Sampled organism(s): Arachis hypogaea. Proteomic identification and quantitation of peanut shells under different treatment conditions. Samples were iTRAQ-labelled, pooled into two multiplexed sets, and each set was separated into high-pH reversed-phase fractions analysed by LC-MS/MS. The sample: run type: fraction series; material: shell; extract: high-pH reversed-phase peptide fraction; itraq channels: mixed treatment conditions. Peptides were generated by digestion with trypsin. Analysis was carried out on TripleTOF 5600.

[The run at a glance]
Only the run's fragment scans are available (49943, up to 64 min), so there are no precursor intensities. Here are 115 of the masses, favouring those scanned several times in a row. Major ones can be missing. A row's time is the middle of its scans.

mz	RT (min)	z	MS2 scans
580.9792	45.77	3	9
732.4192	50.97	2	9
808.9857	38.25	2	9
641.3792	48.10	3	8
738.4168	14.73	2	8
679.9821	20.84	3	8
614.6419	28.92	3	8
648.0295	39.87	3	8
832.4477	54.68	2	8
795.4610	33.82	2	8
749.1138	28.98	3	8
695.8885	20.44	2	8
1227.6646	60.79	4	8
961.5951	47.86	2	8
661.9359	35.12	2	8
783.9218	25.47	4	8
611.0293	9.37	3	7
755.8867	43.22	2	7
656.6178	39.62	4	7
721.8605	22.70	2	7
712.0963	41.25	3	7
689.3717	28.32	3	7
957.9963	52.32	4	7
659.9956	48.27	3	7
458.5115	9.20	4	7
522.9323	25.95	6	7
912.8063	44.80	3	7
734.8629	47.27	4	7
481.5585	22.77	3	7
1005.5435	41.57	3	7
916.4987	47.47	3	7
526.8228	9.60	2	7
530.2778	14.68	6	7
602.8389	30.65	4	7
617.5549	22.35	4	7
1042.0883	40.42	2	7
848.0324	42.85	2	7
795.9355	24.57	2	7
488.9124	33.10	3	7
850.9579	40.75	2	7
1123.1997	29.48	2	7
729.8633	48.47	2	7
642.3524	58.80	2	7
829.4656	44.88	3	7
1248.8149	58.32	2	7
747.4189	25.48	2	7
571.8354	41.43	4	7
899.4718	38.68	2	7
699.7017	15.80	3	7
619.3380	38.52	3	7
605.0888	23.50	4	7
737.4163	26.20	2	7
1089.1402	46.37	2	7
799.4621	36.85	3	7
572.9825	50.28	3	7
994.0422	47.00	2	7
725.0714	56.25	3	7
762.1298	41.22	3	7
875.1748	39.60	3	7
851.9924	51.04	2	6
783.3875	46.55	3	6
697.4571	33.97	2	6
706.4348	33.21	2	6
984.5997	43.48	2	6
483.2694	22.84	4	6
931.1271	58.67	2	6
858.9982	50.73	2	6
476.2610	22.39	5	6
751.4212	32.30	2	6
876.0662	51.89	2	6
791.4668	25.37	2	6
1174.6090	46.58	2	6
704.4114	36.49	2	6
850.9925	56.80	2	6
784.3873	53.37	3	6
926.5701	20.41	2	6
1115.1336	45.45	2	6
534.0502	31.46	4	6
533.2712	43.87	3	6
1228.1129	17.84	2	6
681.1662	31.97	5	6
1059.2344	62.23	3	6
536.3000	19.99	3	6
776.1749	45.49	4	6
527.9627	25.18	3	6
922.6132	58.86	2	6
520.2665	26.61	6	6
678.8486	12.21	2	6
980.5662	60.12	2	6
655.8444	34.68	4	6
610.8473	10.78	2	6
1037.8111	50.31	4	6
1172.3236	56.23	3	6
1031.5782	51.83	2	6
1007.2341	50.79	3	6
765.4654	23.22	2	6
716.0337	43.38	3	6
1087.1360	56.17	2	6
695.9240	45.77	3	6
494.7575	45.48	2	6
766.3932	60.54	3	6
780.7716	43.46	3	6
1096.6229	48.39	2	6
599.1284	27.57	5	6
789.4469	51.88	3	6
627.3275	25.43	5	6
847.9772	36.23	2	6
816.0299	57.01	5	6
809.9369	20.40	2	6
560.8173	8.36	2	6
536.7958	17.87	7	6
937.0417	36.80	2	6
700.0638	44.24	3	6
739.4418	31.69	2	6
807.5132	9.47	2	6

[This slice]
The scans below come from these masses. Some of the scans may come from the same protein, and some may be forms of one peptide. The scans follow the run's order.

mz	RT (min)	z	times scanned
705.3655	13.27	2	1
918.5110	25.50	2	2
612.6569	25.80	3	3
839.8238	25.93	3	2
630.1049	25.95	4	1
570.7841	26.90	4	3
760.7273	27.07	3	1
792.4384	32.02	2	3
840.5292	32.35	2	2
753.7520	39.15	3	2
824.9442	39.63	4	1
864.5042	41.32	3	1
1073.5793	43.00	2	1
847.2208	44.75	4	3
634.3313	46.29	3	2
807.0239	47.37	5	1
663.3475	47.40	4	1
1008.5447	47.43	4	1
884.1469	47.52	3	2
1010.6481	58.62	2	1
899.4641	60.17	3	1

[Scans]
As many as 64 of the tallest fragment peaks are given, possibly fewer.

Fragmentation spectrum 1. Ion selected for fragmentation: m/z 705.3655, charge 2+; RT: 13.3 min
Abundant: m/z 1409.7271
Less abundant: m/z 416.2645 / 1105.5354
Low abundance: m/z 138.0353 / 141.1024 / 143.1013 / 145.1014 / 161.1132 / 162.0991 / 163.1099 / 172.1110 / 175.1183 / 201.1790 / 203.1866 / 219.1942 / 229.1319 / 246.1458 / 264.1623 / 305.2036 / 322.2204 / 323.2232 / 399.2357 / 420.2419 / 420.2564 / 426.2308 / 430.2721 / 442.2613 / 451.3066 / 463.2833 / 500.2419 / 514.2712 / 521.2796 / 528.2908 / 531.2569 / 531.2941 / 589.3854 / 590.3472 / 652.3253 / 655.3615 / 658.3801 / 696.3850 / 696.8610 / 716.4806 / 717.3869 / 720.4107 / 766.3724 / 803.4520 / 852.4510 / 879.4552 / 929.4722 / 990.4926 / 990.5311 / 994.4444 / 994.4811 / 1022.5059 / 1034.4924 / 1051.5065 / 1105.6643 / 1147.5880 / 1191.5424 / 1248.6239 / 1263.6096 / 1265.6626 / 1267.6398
Best candidate: not identified

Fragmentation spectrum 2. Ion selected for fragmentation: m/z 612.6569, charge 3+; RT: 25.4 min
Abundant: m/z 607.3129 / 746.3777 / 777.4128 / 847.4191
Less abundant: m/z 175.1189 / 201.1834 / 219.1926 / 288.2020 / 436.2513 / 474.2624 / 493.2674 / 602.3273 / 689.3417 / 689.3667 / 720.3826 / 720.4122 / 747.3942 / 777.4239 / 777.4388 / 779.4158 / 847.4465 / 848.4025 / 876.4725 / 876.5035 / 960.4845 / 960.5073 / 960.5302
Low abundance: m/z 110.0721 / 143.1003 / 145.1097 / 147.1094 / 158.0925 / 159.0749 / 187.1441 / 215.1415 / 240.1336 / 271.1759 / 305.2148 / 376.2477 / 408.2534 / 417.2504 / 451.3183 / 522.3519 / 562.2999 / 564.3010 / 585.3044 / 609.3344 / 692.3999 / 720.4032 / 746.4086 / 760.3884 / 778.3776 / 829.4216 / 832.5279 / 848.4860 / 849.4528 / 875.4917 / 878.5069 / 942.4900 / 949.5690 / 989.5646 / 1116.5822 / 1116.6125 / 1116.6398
Best candidate: [+304.2054]-MGNIGVLTGSQGEIR
Conf.: firm, 99%
Explained peaks: 158.09 [y1-NH3], 159.07 [int TG], 175.12 [y1], 271.18 [y2-NH3], 288.20 [y2], 305.21 [whole tag], 408.25 [a1], 417.25 [y3], 436.25 [b1], 474.26 [y4], 493.27 [b2], 585.30 [y5-NH3], 602.33 [y5], 607.31 [b3], 689.37 [y6], 720.40 [b4], 746.38 [y7], 760.39 [b5-NH3], 777.42 [b5], 829.42 [y8-H2O], 847.42 [y8], 876.50 [b6], 942.49 [y9-H2O], 960.51 [y9], 989.56 [b7], 1116.61 [y11]

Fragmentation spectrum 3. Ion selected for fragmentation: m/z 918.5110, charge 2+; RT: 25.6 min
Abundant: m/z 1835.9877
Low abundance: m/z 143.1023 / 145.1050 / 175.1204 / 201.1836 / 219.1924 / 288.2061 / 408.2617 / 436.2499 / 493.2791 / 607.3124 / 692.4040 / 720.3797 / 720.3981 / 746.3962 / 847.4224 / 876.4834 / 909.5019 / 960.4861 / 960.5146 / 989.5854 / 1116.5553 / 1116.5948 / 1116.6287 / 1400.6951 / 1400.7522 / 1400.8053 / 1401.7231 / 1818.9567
Same neutral mass as scan 2, in a different charge state and at about the same time. Recurring here: scan 2's b4, b6, b7, y1, y2, y8, y9 and y11.
Best candidate: [+304.2054]-MGNIGVLTGSQGEIR
Conf.: firm, 99%
Explained peaks: 175.12 [y1], 288.21 [y2], 408.26 [a1], 436.25 [b1], 493.28 [b2], 607.31 [b3], 692.40 [a4], 720.40 [b4], 847.42 [y8], 876.48 [b6], 909.50 [precursor-H2O++], 960.51 [y9], 989.59 [b7], 1116.59 [y11], 1400.75 [y14], 1401.72 [b12-H2O], 1835.99 [precursor]

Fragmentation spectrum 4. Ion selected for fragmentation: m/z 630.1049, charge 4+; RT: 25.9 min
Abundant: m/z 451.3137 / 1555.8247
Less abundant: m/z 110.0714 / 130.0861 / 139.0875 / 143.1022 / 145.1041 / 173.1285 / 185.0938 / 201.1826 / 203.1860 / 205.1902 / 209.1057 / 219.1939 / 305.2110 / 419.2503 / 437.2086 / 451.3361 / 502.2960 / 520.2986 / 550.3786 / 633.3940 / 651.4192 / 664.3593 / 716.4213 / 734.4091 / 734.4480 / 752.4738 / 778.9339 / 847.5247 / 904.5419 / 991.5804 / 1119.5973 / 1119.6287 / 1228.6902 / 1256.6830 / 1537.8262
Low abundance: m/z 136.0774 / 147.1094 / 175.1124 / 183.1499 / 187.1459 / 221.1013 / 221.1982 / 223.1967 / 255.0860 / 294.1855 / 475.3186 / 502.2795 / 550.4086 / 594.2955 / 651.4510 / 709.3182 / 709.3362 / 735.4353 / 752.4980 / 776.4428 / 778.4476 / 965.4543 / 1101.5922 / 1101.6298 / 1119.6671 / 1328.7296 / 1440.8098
Best candidate: [+304.2054]-NTLTLGSQHALDPLTTVK[+304.2054]
Conf.: firm, 99%
Explained peaks: 110.07 [immonium H], 305.21 [whole tag], 419.25 [b1], 437.21 [int HALD], 451.31 [y1], 502.30 [b2-H2O], 520.30 [b2], 550.38 [y2], 633.39 [b3], 651.42 [y3], 664.36 [b10++], 716.42 [b4-H2O], 734.45 [b4], 752.47 [y4], 847.52 [b5], 904.54 [b6], 991.58 [b7], 1101.63 [b8-H2O], 1119.63 [b8], 1228.69 [a9], 1256.68 [b9], 1440.81 [b11], 1537.83 [b12-H2O], 1555.82 [b12]

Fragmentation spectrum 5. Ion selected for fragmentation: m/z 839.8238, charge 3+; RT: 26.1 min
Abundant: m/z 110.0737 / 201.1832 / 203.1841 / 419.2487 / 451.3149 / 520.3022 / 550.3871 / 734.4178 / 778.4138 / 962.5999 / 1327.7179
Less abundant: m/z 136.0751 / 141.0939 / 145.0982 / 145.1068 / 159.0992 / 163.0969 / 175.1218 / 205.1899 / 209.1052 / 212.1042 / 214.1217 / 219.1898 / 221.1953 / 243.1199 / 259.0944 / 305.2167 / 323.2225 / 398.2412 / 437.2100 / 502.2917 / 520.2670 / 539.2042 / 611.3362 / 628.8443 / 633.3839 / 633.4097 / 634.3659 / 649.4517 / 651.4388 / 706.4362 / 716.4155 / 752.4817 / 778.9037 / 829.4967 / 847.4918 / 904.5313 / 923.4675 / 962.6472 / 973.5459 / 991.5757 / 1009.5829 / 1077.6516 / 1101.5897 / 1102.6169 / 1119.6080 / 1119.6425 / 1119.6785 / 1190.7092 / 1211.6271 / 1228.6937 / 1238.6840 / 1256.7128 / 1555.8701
Same neutral mass as scan 4, at another charge and at about the same time. Recurring here: scan 4's b2, b3, b6, b7, b8, y1, y2 and y4.
Best candidate: [+304.2054]-NTLTLGSQHALDPLTTVK[+304.2054]
Conf.: firm, 99%
Explained peaks: 110.07 [immonium H], 419.25 [b1], 437.21 [int HALD], 451.31 [y1], 502.29 [b2-H2O], 520.30 [b2], 550.39 [y2], 628.84 [b9++], 633.38 [b3], 633.41 [y3-H2O], 651.44 [y3], 706.44 [a4], 716.42 [b4-H2O], 734.42 [b4], 752.48 [y4], 778.41 [b12++], 829.50 [b5-H2O], 904.53 [b6], 962.60 [y6], 973.55 [b7-H2O], 991.58 [b7], 1077.65 [y7], 1102.62 [b8-NH3], 1119.64 [b8], 1190.71 [y8], 1228.69 [a9], 1238.68 [b9-H2O], 1256.71 [b9], 1327.72 [b10]

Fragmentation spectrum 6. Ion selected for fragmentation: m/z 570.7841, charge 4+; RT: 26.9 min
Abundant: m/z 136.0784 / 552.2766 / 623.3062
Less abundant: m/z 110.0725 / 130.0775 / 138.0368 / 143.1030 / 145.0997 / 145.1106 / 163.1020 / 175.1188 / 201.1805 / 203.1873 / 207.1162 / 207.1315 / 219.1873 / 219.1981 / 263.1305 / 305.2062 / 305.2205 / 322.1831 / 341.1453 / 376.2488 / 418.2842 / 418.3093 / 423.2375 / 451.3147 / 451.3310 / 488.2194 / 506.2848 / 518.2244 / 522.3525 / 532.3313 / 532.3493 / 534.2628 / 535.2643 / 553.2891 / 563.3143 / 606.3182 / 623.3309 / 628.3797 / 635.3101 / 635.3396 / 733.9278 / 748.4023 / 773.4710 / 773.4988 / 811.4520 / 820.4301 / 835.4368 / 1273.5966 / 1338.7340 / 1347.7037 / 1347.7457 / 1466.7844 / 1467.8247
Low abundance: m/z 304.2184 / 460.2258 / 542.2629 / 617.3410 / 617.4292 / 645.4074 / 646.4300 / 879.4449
Best candidate: [+304.2054]-LNLQPHPEGGFYAETFR
Conf.: firm, 99%
Explained peaks: 110.07 [immonium H], 136.08 [immonium Y], 175.12 [y1], 322.18 [y2], 341.15 [int PEGG], 423.24 [y3], 460.23 [int QPHP], 532.33 [b2], 534.26 [y4-H2O], 552.28 [y4], 617.34 [b8++], 617.43 [a3], 623.31 [y5], 645.41 [b3], 773.47 [b4], 820.43 [b12-H2O++], 1273.60 [y11], 1347.75 [b10]

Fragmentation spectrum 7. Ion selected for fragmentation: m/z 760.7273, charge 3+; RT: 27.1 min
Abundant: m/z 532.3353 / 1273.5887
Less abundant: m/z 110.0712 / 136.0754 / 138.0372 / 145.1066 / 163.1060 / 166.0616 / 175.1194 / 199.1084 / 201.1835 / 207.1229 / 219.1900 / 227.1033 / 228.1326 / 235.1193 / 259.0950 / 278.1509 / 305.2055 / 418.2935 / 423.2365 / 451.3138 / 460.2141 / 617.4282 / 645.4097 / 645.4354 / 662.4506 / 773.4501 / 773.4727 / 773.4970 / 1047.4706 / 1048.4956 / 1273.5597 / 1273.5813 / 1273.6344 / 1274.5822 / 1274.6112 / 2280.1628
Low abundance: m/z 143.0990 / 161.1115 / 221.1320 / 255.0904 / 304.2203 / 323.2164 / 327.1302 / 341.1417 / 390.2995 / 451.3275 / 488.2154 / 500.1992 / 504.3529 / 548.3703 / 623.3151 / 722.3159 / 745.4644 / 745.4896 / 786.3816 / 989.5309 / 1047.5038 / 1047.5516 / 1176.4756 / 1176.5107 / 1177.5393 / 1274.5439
The same neutral mass as scan 6, at another charge and at about the same time. Recurring here: scan 6's b2, b4, y1, y3, y5 and y11.
Best candidate: [+304.2054]-LNLQPHPEGGFYAETFR
Conf.: firm, 99%
Explained peaks: 110.07 [immonium H], 136.08 [immonium Y], 175.12 [y1], 390.30 [a1], 418.29 [b1], 423.24 [y3], 488.22 [int PEGGF], 504.35 [a2], 532.34 [b2], 617.43 [a3], 623.32 [y5], 645.44 [b3], 745.49 [a4], 773.47 [b4], 786.38 [y6], 1047.50 [y9], 1176.51 [y10], 1273.58 [y11], 2280.16 [precursor]

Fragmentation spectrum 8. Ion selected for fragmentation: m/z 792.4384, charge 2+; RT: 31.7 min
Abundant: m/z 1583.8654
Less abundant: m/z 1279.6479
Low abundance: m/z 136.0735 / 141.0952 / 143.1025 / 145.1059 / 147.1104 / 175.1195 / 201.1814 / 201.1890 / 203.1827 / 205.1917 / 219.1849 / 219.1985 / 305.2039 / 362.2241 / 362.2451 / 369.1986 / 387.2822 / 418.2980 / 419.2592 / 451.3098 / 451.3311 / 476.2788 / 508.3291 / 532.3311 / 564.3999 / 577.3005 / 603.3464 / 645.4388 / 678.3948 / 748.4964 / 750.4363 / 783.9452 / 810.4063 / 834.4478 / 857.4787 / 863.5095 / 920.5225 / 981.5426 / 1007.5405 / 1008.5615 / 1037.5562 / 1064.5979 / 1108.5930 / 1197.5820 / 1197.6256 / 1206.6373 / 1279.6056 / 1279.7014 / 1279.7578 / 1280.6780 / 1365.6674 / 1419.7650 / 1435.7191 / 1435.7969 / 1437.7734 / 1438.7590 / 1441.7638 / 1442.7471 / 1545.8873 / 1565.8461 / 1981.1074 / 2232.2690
Best candidate: [+304.2054]-GNTSGIFSELVR
Conf.: good, 90%
Explained peaks: 175.12 [y1], 476.28 [b2], 603.35 [y5], 834.45 [b6], 863.51 [y7], 920.52 [y8], 981.54 [b7], 1007.54 [y9], 1108.59 [y10], 1197.63 [b9], 1583.87 [precursor]

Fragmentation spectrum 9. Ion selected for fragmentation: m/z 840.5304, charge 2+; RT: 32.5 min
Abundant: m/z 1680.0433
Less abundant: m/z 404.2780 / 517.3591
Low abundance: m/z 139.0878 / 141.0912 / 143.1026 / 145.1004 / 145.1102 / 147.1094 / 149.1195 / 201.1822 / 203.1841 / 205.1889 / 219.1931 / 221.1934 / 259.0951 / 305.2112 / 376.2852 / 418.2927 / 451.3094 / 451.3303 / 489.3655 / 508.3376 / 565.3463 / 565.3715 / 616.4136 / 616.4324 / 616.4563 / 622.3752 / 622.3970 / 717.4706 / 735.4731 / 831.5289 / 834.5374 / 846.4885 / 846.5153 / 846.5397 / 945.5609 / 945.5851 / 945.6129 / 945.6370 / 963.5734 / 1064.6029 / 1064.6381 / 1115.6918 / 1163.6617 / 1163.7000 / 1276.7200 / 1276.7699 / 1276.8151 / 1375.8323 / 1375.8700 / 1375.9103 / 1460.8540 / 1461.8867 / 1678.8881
Best candidate: [+304.2054]-VIVTEVLGGGK[+304.2054]
Conf.: firm, 99%
Explained peaks: 305.21 [whole tag], 376.29 [a1], 404.28 [b1], 451.31 [y1], 489.37 [a2], 508.34 [y2], 517.36 [b2], 565.37 [y3], 616.43 [b3], 622.38 [y4], 717.47 [b4], 735.47 [y5], 831.53 [precursor-H2O++], 834.54 [y6], 846.52 [b5], 945.56 [y7-H2O], 945.59 [b6], 963.57 [y7], 1064.64 [y8], 1115.69 [b8], 1163.70 [y9], 1276.77 [y10], 1680.04 [precursor]

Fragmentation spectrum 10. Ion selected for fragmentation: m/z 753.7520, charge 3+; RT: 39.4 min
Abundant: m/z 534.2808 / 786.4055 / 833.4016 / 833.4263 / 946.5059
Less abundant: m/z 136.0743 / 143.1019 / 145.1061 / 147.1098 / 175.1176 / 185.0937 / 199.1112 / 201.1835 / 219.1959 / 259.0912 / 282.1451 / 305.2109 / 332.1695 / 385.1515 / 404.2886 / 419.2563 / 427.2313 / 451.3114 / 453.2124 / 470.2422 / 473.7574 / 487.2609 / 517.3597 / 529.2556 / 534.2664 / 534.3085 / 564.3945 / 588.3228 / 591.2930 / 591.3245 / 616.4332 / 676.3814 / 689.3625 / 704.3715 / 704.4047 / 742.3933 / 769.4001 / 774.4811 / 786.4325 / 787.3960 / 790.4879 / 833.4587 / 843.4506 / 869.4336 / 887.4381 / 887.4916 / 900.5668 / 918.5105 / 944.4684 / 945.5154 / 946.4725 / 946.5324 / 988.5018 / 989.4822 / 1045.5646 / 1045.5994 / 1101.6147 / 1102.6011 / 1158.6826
Best candidate: [+304.2054]-NN[+0.9840]GIELVLLTTPTTPTNR
Conf.: good, 95%
Explained peaks: 175.12 [y1], 305.21 [whole tag], 419.26 [b1], 470.24 [y4-NH3], 487.26 [y4], 534.28 [b2], 591.29 [b3], 689.36 [y6], 786.41 [y7], 833.43 [b5], 869.43 [y8-H2O], 918.51 [a6], 946.51 [b6], 988.50 [y9], 1045.60 [b7], 1158.68 [b8]

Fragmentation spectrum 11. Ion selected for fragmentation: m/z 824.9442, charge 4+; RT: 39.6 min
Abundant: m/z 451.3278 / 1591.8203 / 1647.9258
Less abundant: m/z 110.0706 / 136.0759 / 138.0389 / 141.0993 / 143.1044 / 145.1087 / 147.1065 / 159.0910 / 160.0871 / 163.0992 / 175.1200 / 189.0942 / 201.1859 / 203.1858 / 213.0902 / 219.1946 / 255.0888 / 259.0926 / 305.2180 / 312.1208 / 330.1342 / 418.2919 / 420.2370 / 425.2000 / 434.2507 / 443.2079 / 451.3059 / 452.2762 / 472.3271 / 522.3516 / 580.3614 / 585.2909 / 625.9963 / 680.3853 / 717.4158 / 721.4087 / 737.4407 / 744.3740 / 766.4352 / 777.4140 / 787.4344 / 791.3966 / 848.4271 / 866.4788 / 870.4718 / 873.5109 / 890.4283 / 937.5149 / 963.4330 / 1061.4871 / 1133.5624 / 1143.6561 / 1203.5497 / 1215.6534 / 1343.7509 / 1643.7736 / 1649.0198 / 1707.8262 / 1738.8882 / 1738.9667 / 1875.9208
Best candidate: [+304.2054]-LQTSFGGDRIPDFHLLEQAEQSAK[+304.2054] picked at isotope +1
Conf.: good, 85%
Runners-up: other (speculative, 15%)
Explained peaks: 110.07 [immonium H], 418.29 [b1], 522.35 [y2], 737.44 [y4], 866.48 [y5], 937.51 [y6], 1591.82 [b12], 1738.89 [b13]

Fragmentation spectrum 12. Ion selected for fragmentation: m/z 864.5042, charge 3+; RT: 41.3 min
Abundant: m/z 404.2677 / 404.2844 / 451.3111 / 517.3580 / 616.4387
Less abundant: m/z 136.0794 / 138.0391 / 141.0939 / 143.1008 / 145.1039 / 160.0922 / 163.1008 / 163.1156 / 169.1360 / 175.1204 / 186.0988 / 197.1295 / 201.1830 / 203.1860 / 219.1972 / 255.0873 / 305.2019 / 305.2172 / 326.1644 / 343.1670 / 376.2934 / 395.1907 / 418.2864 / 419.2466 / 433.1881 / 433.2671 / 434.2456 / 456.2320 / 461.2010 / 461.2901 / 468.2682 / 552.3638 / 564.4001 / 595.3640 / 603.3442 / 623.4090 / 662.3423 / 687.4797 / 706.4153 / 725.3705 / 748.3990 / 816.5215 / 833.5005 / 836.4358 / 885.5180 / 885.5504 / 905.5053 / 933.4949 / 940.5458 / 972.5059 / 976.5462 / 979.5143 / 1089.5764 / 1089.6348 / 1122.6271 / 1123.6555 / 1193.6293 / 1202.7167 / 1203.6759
Best candidate: [+304.2054]-VIVAEC[+57.0215]ILPVAPDSSLATK[+304.2054]
Conf.: firm, 99%
Explained peaks: 376.29 [a1], 404.28 [b1], 451.31 [y1], 517.36 [b2], 552.36 [y2], 616.44 [b3], 623.41 [y3], 687.48 [b4], 816.52 [b5], 976.55 [b6], 979.51 [y16-H2O++], 1089.63 [b7], 1122.63 [y8], 1202.72 [b8]

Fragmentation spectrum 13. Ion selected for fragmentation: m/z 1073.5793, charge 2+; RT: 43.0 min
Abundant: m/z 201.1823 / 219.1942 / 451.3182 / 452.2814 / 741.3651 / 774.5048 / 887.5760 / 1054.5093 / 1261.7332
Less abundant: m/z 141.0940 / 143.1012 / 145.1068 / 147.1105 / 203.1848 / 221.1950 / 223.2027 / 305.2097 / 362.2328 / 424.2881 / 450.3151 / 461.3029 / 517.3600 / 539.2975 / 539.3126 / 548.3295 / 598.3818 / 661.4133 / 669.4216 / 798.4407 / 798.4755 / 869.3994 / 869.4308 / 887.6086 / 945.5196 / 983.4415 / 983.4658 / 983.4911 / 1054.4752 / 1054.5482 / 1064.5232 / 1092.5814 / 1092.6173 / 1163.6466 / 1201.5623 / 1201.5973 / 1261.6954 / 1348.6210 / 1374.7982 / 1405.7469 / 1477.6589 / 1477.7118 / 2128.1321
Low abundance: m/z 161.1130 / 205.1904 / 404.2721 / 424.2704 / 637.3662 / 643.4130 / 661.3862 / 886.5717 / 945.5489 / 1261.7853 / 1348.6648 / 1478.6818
Best candidate: [+304.2054]-FSSDQNAFFEAFK[+304.2054]
Conf.: firm, 99%
Explained peaks: 424.29 [a1], 451.32 [y1], 452.28 [b1], 539.31 [b2], 598.38 [y2], 669.42 [y3], 741.37 [b4], 798.48 [y4], 869.43 [b5], 945.55 [y5], 983.47 [b6], 1054.51 [b7], 1092.62 [y6], 1163.65 [y7], 1201.56 [b8], 1348.66 [b9], 1405.75 [y9], 1477.71 [b10]

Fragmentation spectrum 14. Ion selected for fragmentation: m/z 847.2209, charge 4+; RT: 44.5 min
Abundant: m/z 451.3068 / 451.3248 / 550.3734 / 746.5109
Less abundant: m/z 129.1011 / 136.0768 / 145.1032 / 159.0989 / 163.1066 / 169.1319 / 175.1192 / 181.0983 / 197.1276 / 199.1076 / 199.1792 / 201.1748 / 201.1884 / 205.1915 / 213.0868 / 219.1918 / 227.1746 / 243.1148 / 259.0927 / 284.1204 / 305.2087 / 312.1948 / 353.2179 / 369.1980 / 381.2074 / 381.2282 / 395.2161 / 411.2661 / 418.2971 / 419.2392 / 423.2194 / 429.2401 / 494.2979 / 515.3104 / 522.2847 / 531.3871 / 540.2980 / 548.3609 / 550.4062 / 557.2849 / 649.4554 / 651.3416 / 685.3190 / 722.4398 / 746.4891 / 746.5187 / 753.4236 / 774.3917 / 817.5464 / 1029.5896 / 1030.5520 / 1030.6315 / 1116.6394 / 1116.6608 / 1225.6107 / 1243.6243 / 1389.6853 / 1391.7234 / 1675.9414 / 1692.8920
Best candidate: ILTGGSIVDSEGNFVQPTIVEISPDAPVVK[+304.2054]
Conf.: good, 90%
Explained peaks: 199.18 [a2], 227.17 [b2], 451.32 [y1], 515.31 [y7++], 649.46 [y3], 746.51 [y4], 817.55 [y5], 1116.66 [y8], 1225.61 [b13-H2O], 1243.62 [b13]

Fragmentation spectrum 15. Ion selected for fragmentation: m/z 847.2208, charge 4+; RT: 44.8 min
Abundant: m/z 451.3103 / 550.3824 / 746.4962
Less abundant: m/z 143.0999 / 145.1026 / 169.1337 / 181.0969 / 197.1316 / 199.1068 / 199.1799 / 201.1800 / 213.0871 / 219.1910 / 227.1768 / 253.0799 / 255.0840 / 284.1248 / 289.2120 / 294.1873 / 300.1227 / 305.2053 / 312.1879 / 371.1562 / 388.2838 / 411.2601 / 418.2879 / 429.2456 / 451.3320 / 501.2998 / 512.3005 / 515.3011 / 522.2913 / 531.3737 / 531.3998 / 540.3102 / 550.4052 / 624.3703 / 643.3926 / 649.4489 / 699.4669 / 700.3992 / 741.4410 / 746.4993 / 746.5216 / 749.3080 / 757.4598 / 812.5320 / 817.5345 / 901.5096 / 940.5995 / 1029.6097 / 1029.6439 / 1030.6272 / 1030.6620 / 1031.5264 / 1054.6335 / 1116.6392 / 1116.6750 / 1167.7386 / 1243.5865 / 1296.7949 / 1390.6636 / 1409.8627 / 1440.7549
The same precursor as scan 14 and at about the same time. Recurring here: scan 14's b2, y3, y4, y5, y7++ and y8.
Best candidate: ILTGGSIVDSEGNFVQPTIVEISPDAPVVK[+304.2054]
Conf.: good, 90%
Explained peaks: 199.18 [a2], 227.18 [b2], 312.19 [int PTI], 451.31 [y1], 515.30 [y7++], 550.38 [y2], 624.37 [b7-H2O], 649.45 [y3], 741.44 [b8], 746.50 [y4], 817.53 [y5], 1029.61 [y7], 1116.64 [y8], 1243.59 [b13], 1390.66 [b14]

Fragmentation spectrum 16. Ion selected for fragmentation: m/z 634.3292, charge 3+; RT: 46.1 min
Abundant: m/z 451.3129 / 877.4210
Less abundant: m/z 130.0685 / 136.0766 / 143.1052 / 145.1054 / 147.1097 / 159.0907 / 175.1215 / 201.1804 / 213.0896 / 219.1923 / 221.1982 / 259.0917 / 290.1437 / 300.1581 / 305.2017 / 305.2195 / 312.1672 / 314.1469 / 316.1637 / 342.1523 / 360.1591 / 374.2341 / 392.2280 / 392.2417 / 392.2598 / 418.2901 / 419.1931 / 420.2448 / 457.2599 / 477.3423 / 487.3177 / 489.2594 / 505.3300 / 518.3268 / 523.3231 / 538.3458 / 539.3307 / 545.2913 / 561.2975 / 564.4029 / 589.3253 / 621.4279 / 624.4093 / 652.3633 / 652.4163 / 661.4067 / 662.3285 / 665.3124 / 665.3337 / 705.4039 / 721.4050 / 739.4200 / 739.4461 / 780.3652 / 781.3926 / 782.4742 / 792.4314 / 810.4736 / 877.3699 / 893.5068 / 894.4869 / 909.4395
Best candidate: [+304.2054]-SLFSATLPDFVEDR
Conf.: firm, 99%
Explained peaks: 175.12 [y1], 290.14 [y2], 360.16 [int PDF], 392.24 [b1], 419.19 [y3], 477.34 [a2], 487.32 [b2-H2O], 505.33 [b2], 624.41 [a3], 652.42 [b3], 665.33 [y5], 721.41 [b4-H2O], 739.42 [b4], 780.37 [y6], 782.47 [a5], 810.47 [b5], 877.42 [y7], 893.51 [b6-H2O]

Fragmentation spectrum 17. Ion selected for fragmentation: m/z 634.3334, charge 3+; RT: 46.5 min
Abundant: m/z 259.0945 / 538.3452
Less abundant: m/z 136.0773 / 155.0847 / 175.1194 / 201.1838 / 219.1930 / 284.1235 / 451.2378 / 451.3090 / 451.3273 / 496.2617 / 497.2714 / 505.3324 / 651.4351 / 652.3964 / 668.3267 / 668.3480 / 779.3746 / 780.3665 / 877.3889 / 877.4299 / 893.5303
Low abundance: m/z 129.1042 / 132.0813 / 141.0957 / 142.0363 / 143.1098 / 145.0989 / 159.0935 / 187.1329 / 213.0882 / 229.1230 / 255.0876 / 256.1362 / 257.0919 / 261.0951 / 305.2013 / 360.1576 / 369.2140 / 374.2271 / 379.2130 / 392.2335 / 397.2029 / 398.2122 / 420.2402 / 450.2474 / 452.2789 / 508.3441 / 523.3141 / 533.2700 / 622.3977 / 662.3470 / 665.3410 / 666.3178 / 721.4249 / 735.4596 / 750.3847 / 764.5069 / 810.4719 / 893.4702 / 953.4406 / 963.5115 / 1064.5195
The same precursor as scan 16 and at about the same time. The peaks in common include scan 16's b2, b5, y1 and y6.
Best candidate: [+304.2054]-SLFSATLPDFVEDR
Conf.: good, 90%
Explained peaks: 175.12 [y1], 505.33 [b2], 652.40 [b3], 721.42 [b4-H2O], 780.37 [y6], 810.47 [b5], 877.39 [y7]

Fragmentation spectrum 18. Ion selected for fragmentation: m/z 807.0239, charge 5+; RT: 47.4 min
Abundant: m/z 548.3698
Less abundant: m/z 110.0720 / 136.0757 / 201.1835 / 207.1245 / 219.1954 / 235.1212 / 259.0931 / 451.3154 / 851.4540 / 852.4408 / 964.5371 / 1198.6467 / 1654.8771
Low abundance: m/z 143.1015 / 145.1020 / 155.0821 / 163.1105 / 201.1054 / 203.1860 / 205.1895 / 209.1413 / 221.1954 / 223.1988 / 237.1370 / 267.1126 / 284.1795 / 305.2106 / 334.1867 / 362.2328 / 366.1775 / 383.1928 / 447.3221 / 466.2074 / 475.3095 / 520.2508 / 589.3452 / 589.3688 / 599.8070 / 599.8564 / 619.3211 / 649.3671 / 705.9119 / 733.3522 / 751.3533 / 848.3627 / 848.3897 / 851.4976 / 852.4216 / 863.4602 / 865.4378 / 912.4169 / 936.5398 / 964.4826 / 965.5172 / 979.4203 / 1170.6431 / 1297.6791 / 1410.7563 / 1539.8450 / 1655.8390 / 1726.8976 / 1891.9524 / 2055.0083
Best candidate: [+304.2054]-GINFDLPHVIEDAPSYPGVEHVGGDMFVSVPK[+304.2054]
Conf.: good, 90%
Explained peaks: 110.07 [immonium H], 136.08 [immonium Y], 155.08 [int PG], 305.21 [whole tag], 334.19 [int PHV], 362.23 [b1], 366.18 [int VEH], 383.19 [int PGVE], 447.32 [a2], 451.32 [y1], 475.31 [b2], 520.25 [int PGVEH], 548.37 [y2], 589.37 [b3], 619.32 [int PGVEHV], 649.37 [b9++], 705.91 [b10++], 851.45 [b5], 863.46 [b13++], 936.54 [a6], 964.54 [b6], 1198.65 [b8], 1539.85 [b11], 1654.88 [b12], 1891.95 [b15-H2O], 2055.01 [b16-H2O]

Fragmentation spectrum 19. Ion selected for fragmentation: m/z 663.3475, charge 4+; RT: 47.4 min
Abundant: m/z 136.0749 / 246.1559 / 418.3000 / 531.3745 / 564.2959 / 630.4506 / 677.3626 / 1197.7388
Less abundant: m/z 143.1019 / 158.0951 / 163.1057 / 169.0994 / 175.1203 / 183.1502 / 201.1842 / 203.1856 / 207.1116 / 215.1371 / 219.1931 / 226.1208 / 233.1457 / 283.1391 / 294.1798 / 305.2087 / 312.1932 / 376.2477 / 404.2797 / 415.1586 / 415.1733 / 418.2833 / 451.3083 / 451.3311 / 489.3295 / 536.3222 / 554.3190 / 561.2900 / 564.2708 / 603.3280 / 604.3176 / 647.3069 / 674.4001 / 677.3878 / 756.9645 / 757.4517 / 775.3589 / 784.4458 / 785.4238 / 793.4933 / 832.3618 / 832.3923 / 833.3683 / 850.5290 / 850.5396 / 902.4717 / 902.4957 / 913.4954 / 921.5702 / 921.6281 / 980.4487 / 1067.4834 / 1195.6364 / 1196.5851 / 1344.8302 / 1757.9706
Best candidate: [+304.2054]-SGDLPQPITLEPGQEFTFTIR
Conf.: good, 90%
Explained peaks: 158.10 [y1-NH3], 175.12 [y1], 536.32 [y4], 564.30 [b3], 677.39 [b4], 784.45 [y6], 902.50 [b6], 913.50 [y7], 1195.64 [y10]

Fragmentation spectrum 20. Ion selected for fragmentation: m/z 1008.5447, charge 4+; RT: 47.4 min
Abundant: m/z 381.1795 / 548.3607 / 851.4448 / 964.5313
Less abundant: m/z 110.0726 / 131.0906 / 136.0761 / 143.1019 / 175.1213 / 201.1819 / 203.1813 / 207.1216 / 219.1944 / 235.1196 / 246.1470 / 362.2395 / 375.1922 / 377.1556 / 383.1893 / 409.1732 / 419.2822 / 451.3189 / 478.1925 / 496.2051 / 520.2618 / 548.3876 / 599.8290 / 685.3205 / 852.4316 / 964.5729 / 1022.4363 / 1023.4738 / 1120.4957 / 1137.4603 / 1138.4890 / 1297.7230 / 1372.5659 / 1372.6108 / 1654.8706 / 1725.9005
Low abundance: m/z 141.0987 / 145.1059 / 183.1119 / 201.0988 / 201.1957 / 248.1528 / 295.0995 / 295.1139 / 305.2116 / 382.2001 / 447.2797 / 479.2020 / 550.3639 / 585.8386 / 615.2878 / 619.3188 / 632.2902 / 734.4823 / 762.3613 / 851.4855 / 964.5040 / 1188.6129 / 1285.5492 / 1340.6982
Same neutral mass as scan 18, in a different charge state and at about the same time. Shared peaks include scan 18's b1, b5, b6, b12, y1 and y2.
Best candidate: [+304.2054]-GINFDLPHVIEDAPSYPGVEHVGGDMFVSVPK[+304.2054]
Conf.: good, 90%
Explained peaks: 110.07 [immonium H], 136.08 [immonium Y], 305.21 [whole tag], 362.24 [b1], 383.19 [int PGVE], 451.32 [y1], 548.36 [y2], 599.83 [b8++], 619.32 [int PGVEHV], 734.48 [y4], 851.44 [b5], 964.53 [b6], 1297.72 [b9], 1340.70 [y10], 1654.87 [b12], 1725.90 [b13]

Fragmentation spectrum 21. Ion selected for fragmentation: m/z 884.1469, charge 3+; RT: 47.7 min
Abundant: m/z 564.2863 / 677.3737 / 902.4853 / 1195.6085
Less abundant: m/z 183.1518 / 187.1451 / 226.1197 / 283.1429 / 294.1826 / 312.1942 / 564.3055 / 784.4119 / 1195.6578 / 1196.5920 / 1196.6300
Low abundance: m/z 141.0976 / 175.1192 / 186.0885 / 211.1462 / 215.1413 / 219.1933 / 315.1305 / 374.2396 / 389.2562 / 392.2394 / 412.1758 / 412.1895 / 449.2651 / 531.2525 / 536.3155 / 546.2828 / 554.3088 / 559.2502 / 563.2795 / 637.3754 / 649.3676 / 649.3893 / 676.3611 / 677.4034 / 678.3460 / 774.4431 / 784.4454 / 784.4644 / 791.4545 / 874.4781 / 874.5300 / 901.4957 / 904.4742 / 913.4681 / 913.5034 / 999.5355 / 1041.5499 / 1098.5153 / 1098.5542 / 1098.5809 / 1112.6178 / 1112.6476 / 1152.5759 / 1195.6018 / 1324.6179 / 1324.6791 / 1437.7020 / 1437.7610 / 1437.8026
Same neutral mass as scan 19, in a different charge state and at about the same time. Recurring here: scan 19's b3, b4, b6, y1, y4 and y6.
Best candidate: [+304.2054]-SGDLPQPITLEPGQEFTFTIR
Conf.: firm, 99%
Explained peaks: 175.12 [y1], 186.09 [int GQ], 226.12 [int PQ], 315.13 [int GQE], 389.26 [y3], 392.24 [b1], 449.27 [b2], 536.32 [y4], 546.28 [b3-H2O], 559.25 [int PGQEF], 564.29 [b3], 637.38 [y5], 677.37 [b4], 774.44 [b5], 784.45 [y6], 902.49 [b6], 913.47 [y7], 999.54 [b7], 1041.55 [y8], 1098.55 [y9], 1112.62 [b8], 1195.61 [y10], 1195.66 [b9-H2O], 1196.63 [b9-NH3], 1324.68 [y11], 1437.76 [y12], 1437.80 [b11-H2O]

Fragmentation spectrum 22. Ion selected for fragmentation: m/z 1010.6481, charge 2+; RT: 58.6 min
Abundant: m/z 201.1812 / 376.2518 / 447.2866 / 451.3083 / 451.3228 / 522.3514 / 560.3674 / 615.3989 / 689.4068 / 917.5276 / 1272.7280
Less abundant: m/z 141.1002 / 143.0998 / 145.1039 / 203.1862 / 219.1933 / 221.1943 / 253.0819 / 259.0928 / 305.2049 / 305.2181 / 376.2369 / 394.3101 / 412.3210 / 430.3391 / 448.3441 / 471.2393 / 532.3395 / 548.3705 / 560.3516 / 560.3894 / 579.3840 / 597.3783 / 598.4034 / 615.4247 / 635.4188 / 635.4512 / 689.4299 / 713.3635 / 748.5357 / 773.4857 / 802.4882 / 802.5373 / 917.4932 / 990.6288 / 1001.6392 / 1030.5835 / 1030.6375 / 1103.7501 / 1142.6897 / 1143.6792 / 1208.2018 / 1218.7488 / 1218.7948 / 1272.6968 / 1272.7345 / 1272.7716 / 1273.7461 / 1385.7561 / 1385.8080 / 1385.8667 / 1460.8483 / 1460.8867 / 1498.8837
Best candidate: [+304.2054]-AAIELDLLEIIAK[+304.2054]
Conf.: firm, 99%
Explained peaks: 376.25 [b1], 447.29 [b2], 451.32 [y1], 522.35 [y2], 560.37 [b3], 635.45 [y3], 689.41 [b4], 748.54 [y4], 802.49 [b5], 917.53 [b6], 1001.64 [precursor-H2O++], 1103.75 [y7], 1143.68 [b8], 1218.75 [y8], 1272.73 [b9], 1273.75 [b9 iso1], 1385.81 [b10], 1460.89 [y10], 1498.88 [b11]

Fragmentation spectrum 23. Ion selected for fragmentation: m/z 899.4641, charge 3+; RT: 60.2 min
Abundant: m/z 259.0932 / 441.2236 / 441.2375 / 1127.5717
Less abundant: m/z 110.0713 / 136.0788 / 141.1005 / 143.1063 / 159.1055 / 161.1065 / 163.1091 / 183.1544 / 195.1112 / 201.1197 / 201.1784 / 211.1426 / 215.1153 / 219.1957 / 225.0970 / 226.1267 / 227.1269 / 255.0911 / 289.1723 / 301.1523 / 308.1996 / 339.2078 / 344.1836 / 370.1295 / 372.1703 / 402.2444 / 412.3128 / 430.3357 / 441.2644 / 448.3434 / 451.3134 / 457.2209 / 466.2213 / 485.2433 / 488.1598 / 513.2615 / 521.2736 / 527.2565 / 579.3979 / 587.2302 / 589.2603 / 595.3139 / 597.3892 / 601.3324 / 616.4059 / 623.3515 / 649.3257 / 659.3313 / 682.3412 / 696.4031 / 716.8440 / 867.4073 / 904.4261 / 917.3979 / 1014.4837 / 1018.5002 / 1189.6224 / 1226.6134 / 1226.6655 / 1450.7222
Best candidate: [+304.2054]-GNFEDFLVHSFLSTDEIPPLD
Conf.: good, 90%
Explained peaks: 110.07 [immonium H], 308.20 [int IPP], 344.18 [y3], 441.24 [y4], 623.35 [b3], 682.34 [b9++], 867.41 [b5], 1014.48 [b6], 1127.57 [b7], 1226.61 [b8], 1450.72 [b10]

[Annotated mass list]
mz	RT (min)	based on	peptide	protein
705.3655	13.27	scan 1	unknown	-
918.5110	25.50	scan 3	[+304.2054]-MGNIGVLTGSQGEIR	peroxidase (A0A445DIV1)
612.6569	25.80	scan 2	[+304.2054]-MGNIGVLTGSQGEIR	peroxidase (A0A445DIV1)
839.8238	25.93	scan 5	[+304.2054]-NTLTLGSQHALDPLTTVK[+304.2054]	Mitochondrial outer membrane protein porin (A0A445B3G3)
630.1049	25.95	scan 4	[+304.2054]-NTLTLGSQHALDPLTTVK[+304.2054]	Mitochondrial outer membrane protein porin (A0A445B3G3)
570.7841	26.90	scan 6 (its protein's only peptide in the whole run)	[+304.2054]-LNLQPHPEGGFYAETFR	DUF985 domain-containing protein (A0A445EP73) (rests on one peptide)
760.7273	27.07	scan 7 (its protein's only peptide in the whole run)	[+304.2054]-LNLQPHPEGGFYAETFR	DUF985 domain-containing protein (A0A445EP73) (rests on one peptide)
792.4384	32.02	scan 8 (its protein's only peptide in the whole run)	[+304.2054]-GNTSGIFSELVR	SGNH hydrolase-type esterase domain-containing protein (A0A444X297) (rests on one peptide)
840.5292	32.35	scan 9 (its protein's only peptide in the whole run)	[+304.2054]-VIVTEVLGGGK[+304.2054]	Ribonuclease (A0A445C1J4) (rests on one peptide)
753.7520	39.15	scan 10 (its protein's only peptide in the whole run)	[+304.2054]-NN[+0.9840]GIELVLLTTPTTPTNR	Uncharacterized protein (A0A444YGL9) (rests on one peptide)
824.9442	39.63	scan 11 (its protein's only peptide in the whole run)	[+304.2054]-LQTSFGGDRIPDFHLLEQAEQSAK[+304.2054] picked at isotope +1	Ribonuclease (A0A445C1J4) (rests on one peptide)
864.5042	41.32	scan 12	[+304.2054]-VIVAEC[+57.0215]ILPVAPDSSLATK[+304.2054]	caffeate O-methyltransferase (A0A445B683)
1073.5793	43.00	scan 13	[+304.2054]-FSSDQNAFFEAFK[+304.2054]	peroxidase (A0A445DIV1)
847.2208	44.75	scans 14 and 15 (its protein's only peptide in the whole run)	ILTGGSIVDSEGNFVQPTIVEISPDAPVVK[+304.2054]	Aldehyde dehydrogenase family 7 member A1 (A0A445A1D6) (rests on one peptide)
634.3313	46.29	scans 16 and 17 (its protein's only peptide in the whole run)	[+304.2054]-SLFSATLPDFVEDR	RNA helicase (A0A445CJ69) (rests on one peptide)
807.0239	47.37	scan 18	[+304.2054]-GINFDLPHVIEDAPSYPGVEHVGGDMFVSVPK[+304.2054]	caffeate O-methyltransferase (A0A445B683)
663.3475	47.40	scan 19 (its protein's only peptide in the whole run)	[+304.2054]-SGDLPQPITLEPGQEFTFTIR	Pyruvate kinase (A0A6B9VHT6) (rests on one peptide)
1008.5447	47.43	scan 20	[+304.2054]-GINFDLPHVIEDAPSYPGVEHVGGDMFVSVPK[+304.2054]	caffeate O-methyltransferase (A0A445B683)
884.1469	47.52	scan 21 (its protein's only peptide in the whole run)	[+304.2054]-SGDLPQPITLEPGQEFTFTIR	Pyruvate kinase (A0A6B9VHT6) (rests on one peptide)
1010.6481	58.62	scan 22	[+304.2054]-AAIELDLLEIIAK[+304.2054]	caffeate O-methyltransferase (A0A445B683)
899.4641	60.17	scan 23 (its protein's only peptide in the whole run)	[+304.2054]-GNFEDFLVHSFLSTDEIPPLD	N-acetyltransferase domain-containing protein (A0A445DA85) (rests on one peptide)

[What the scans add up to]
- Scans 2, 3 and 13: 2 peptides of peroxidase (Ahy_A04g020868, A0A445DIV1). These scans cover residues 291-303 and 954-968 of its 1189 residues.
- Scans 9 and 11: 2 peptides of Ribonuclease (Ahy_A08g041069, A0A445C1J4). These scans cover residues 684-707 and 740-750 of its 992 residues.
- Scans 12, 18, 20 and 22: 3 peptides of caffeate O-methyltransferase (Ahy_A10g048910, A0A445B683). These scans cover residues 38-50, 227-258 and 293-311 of its 365 residues.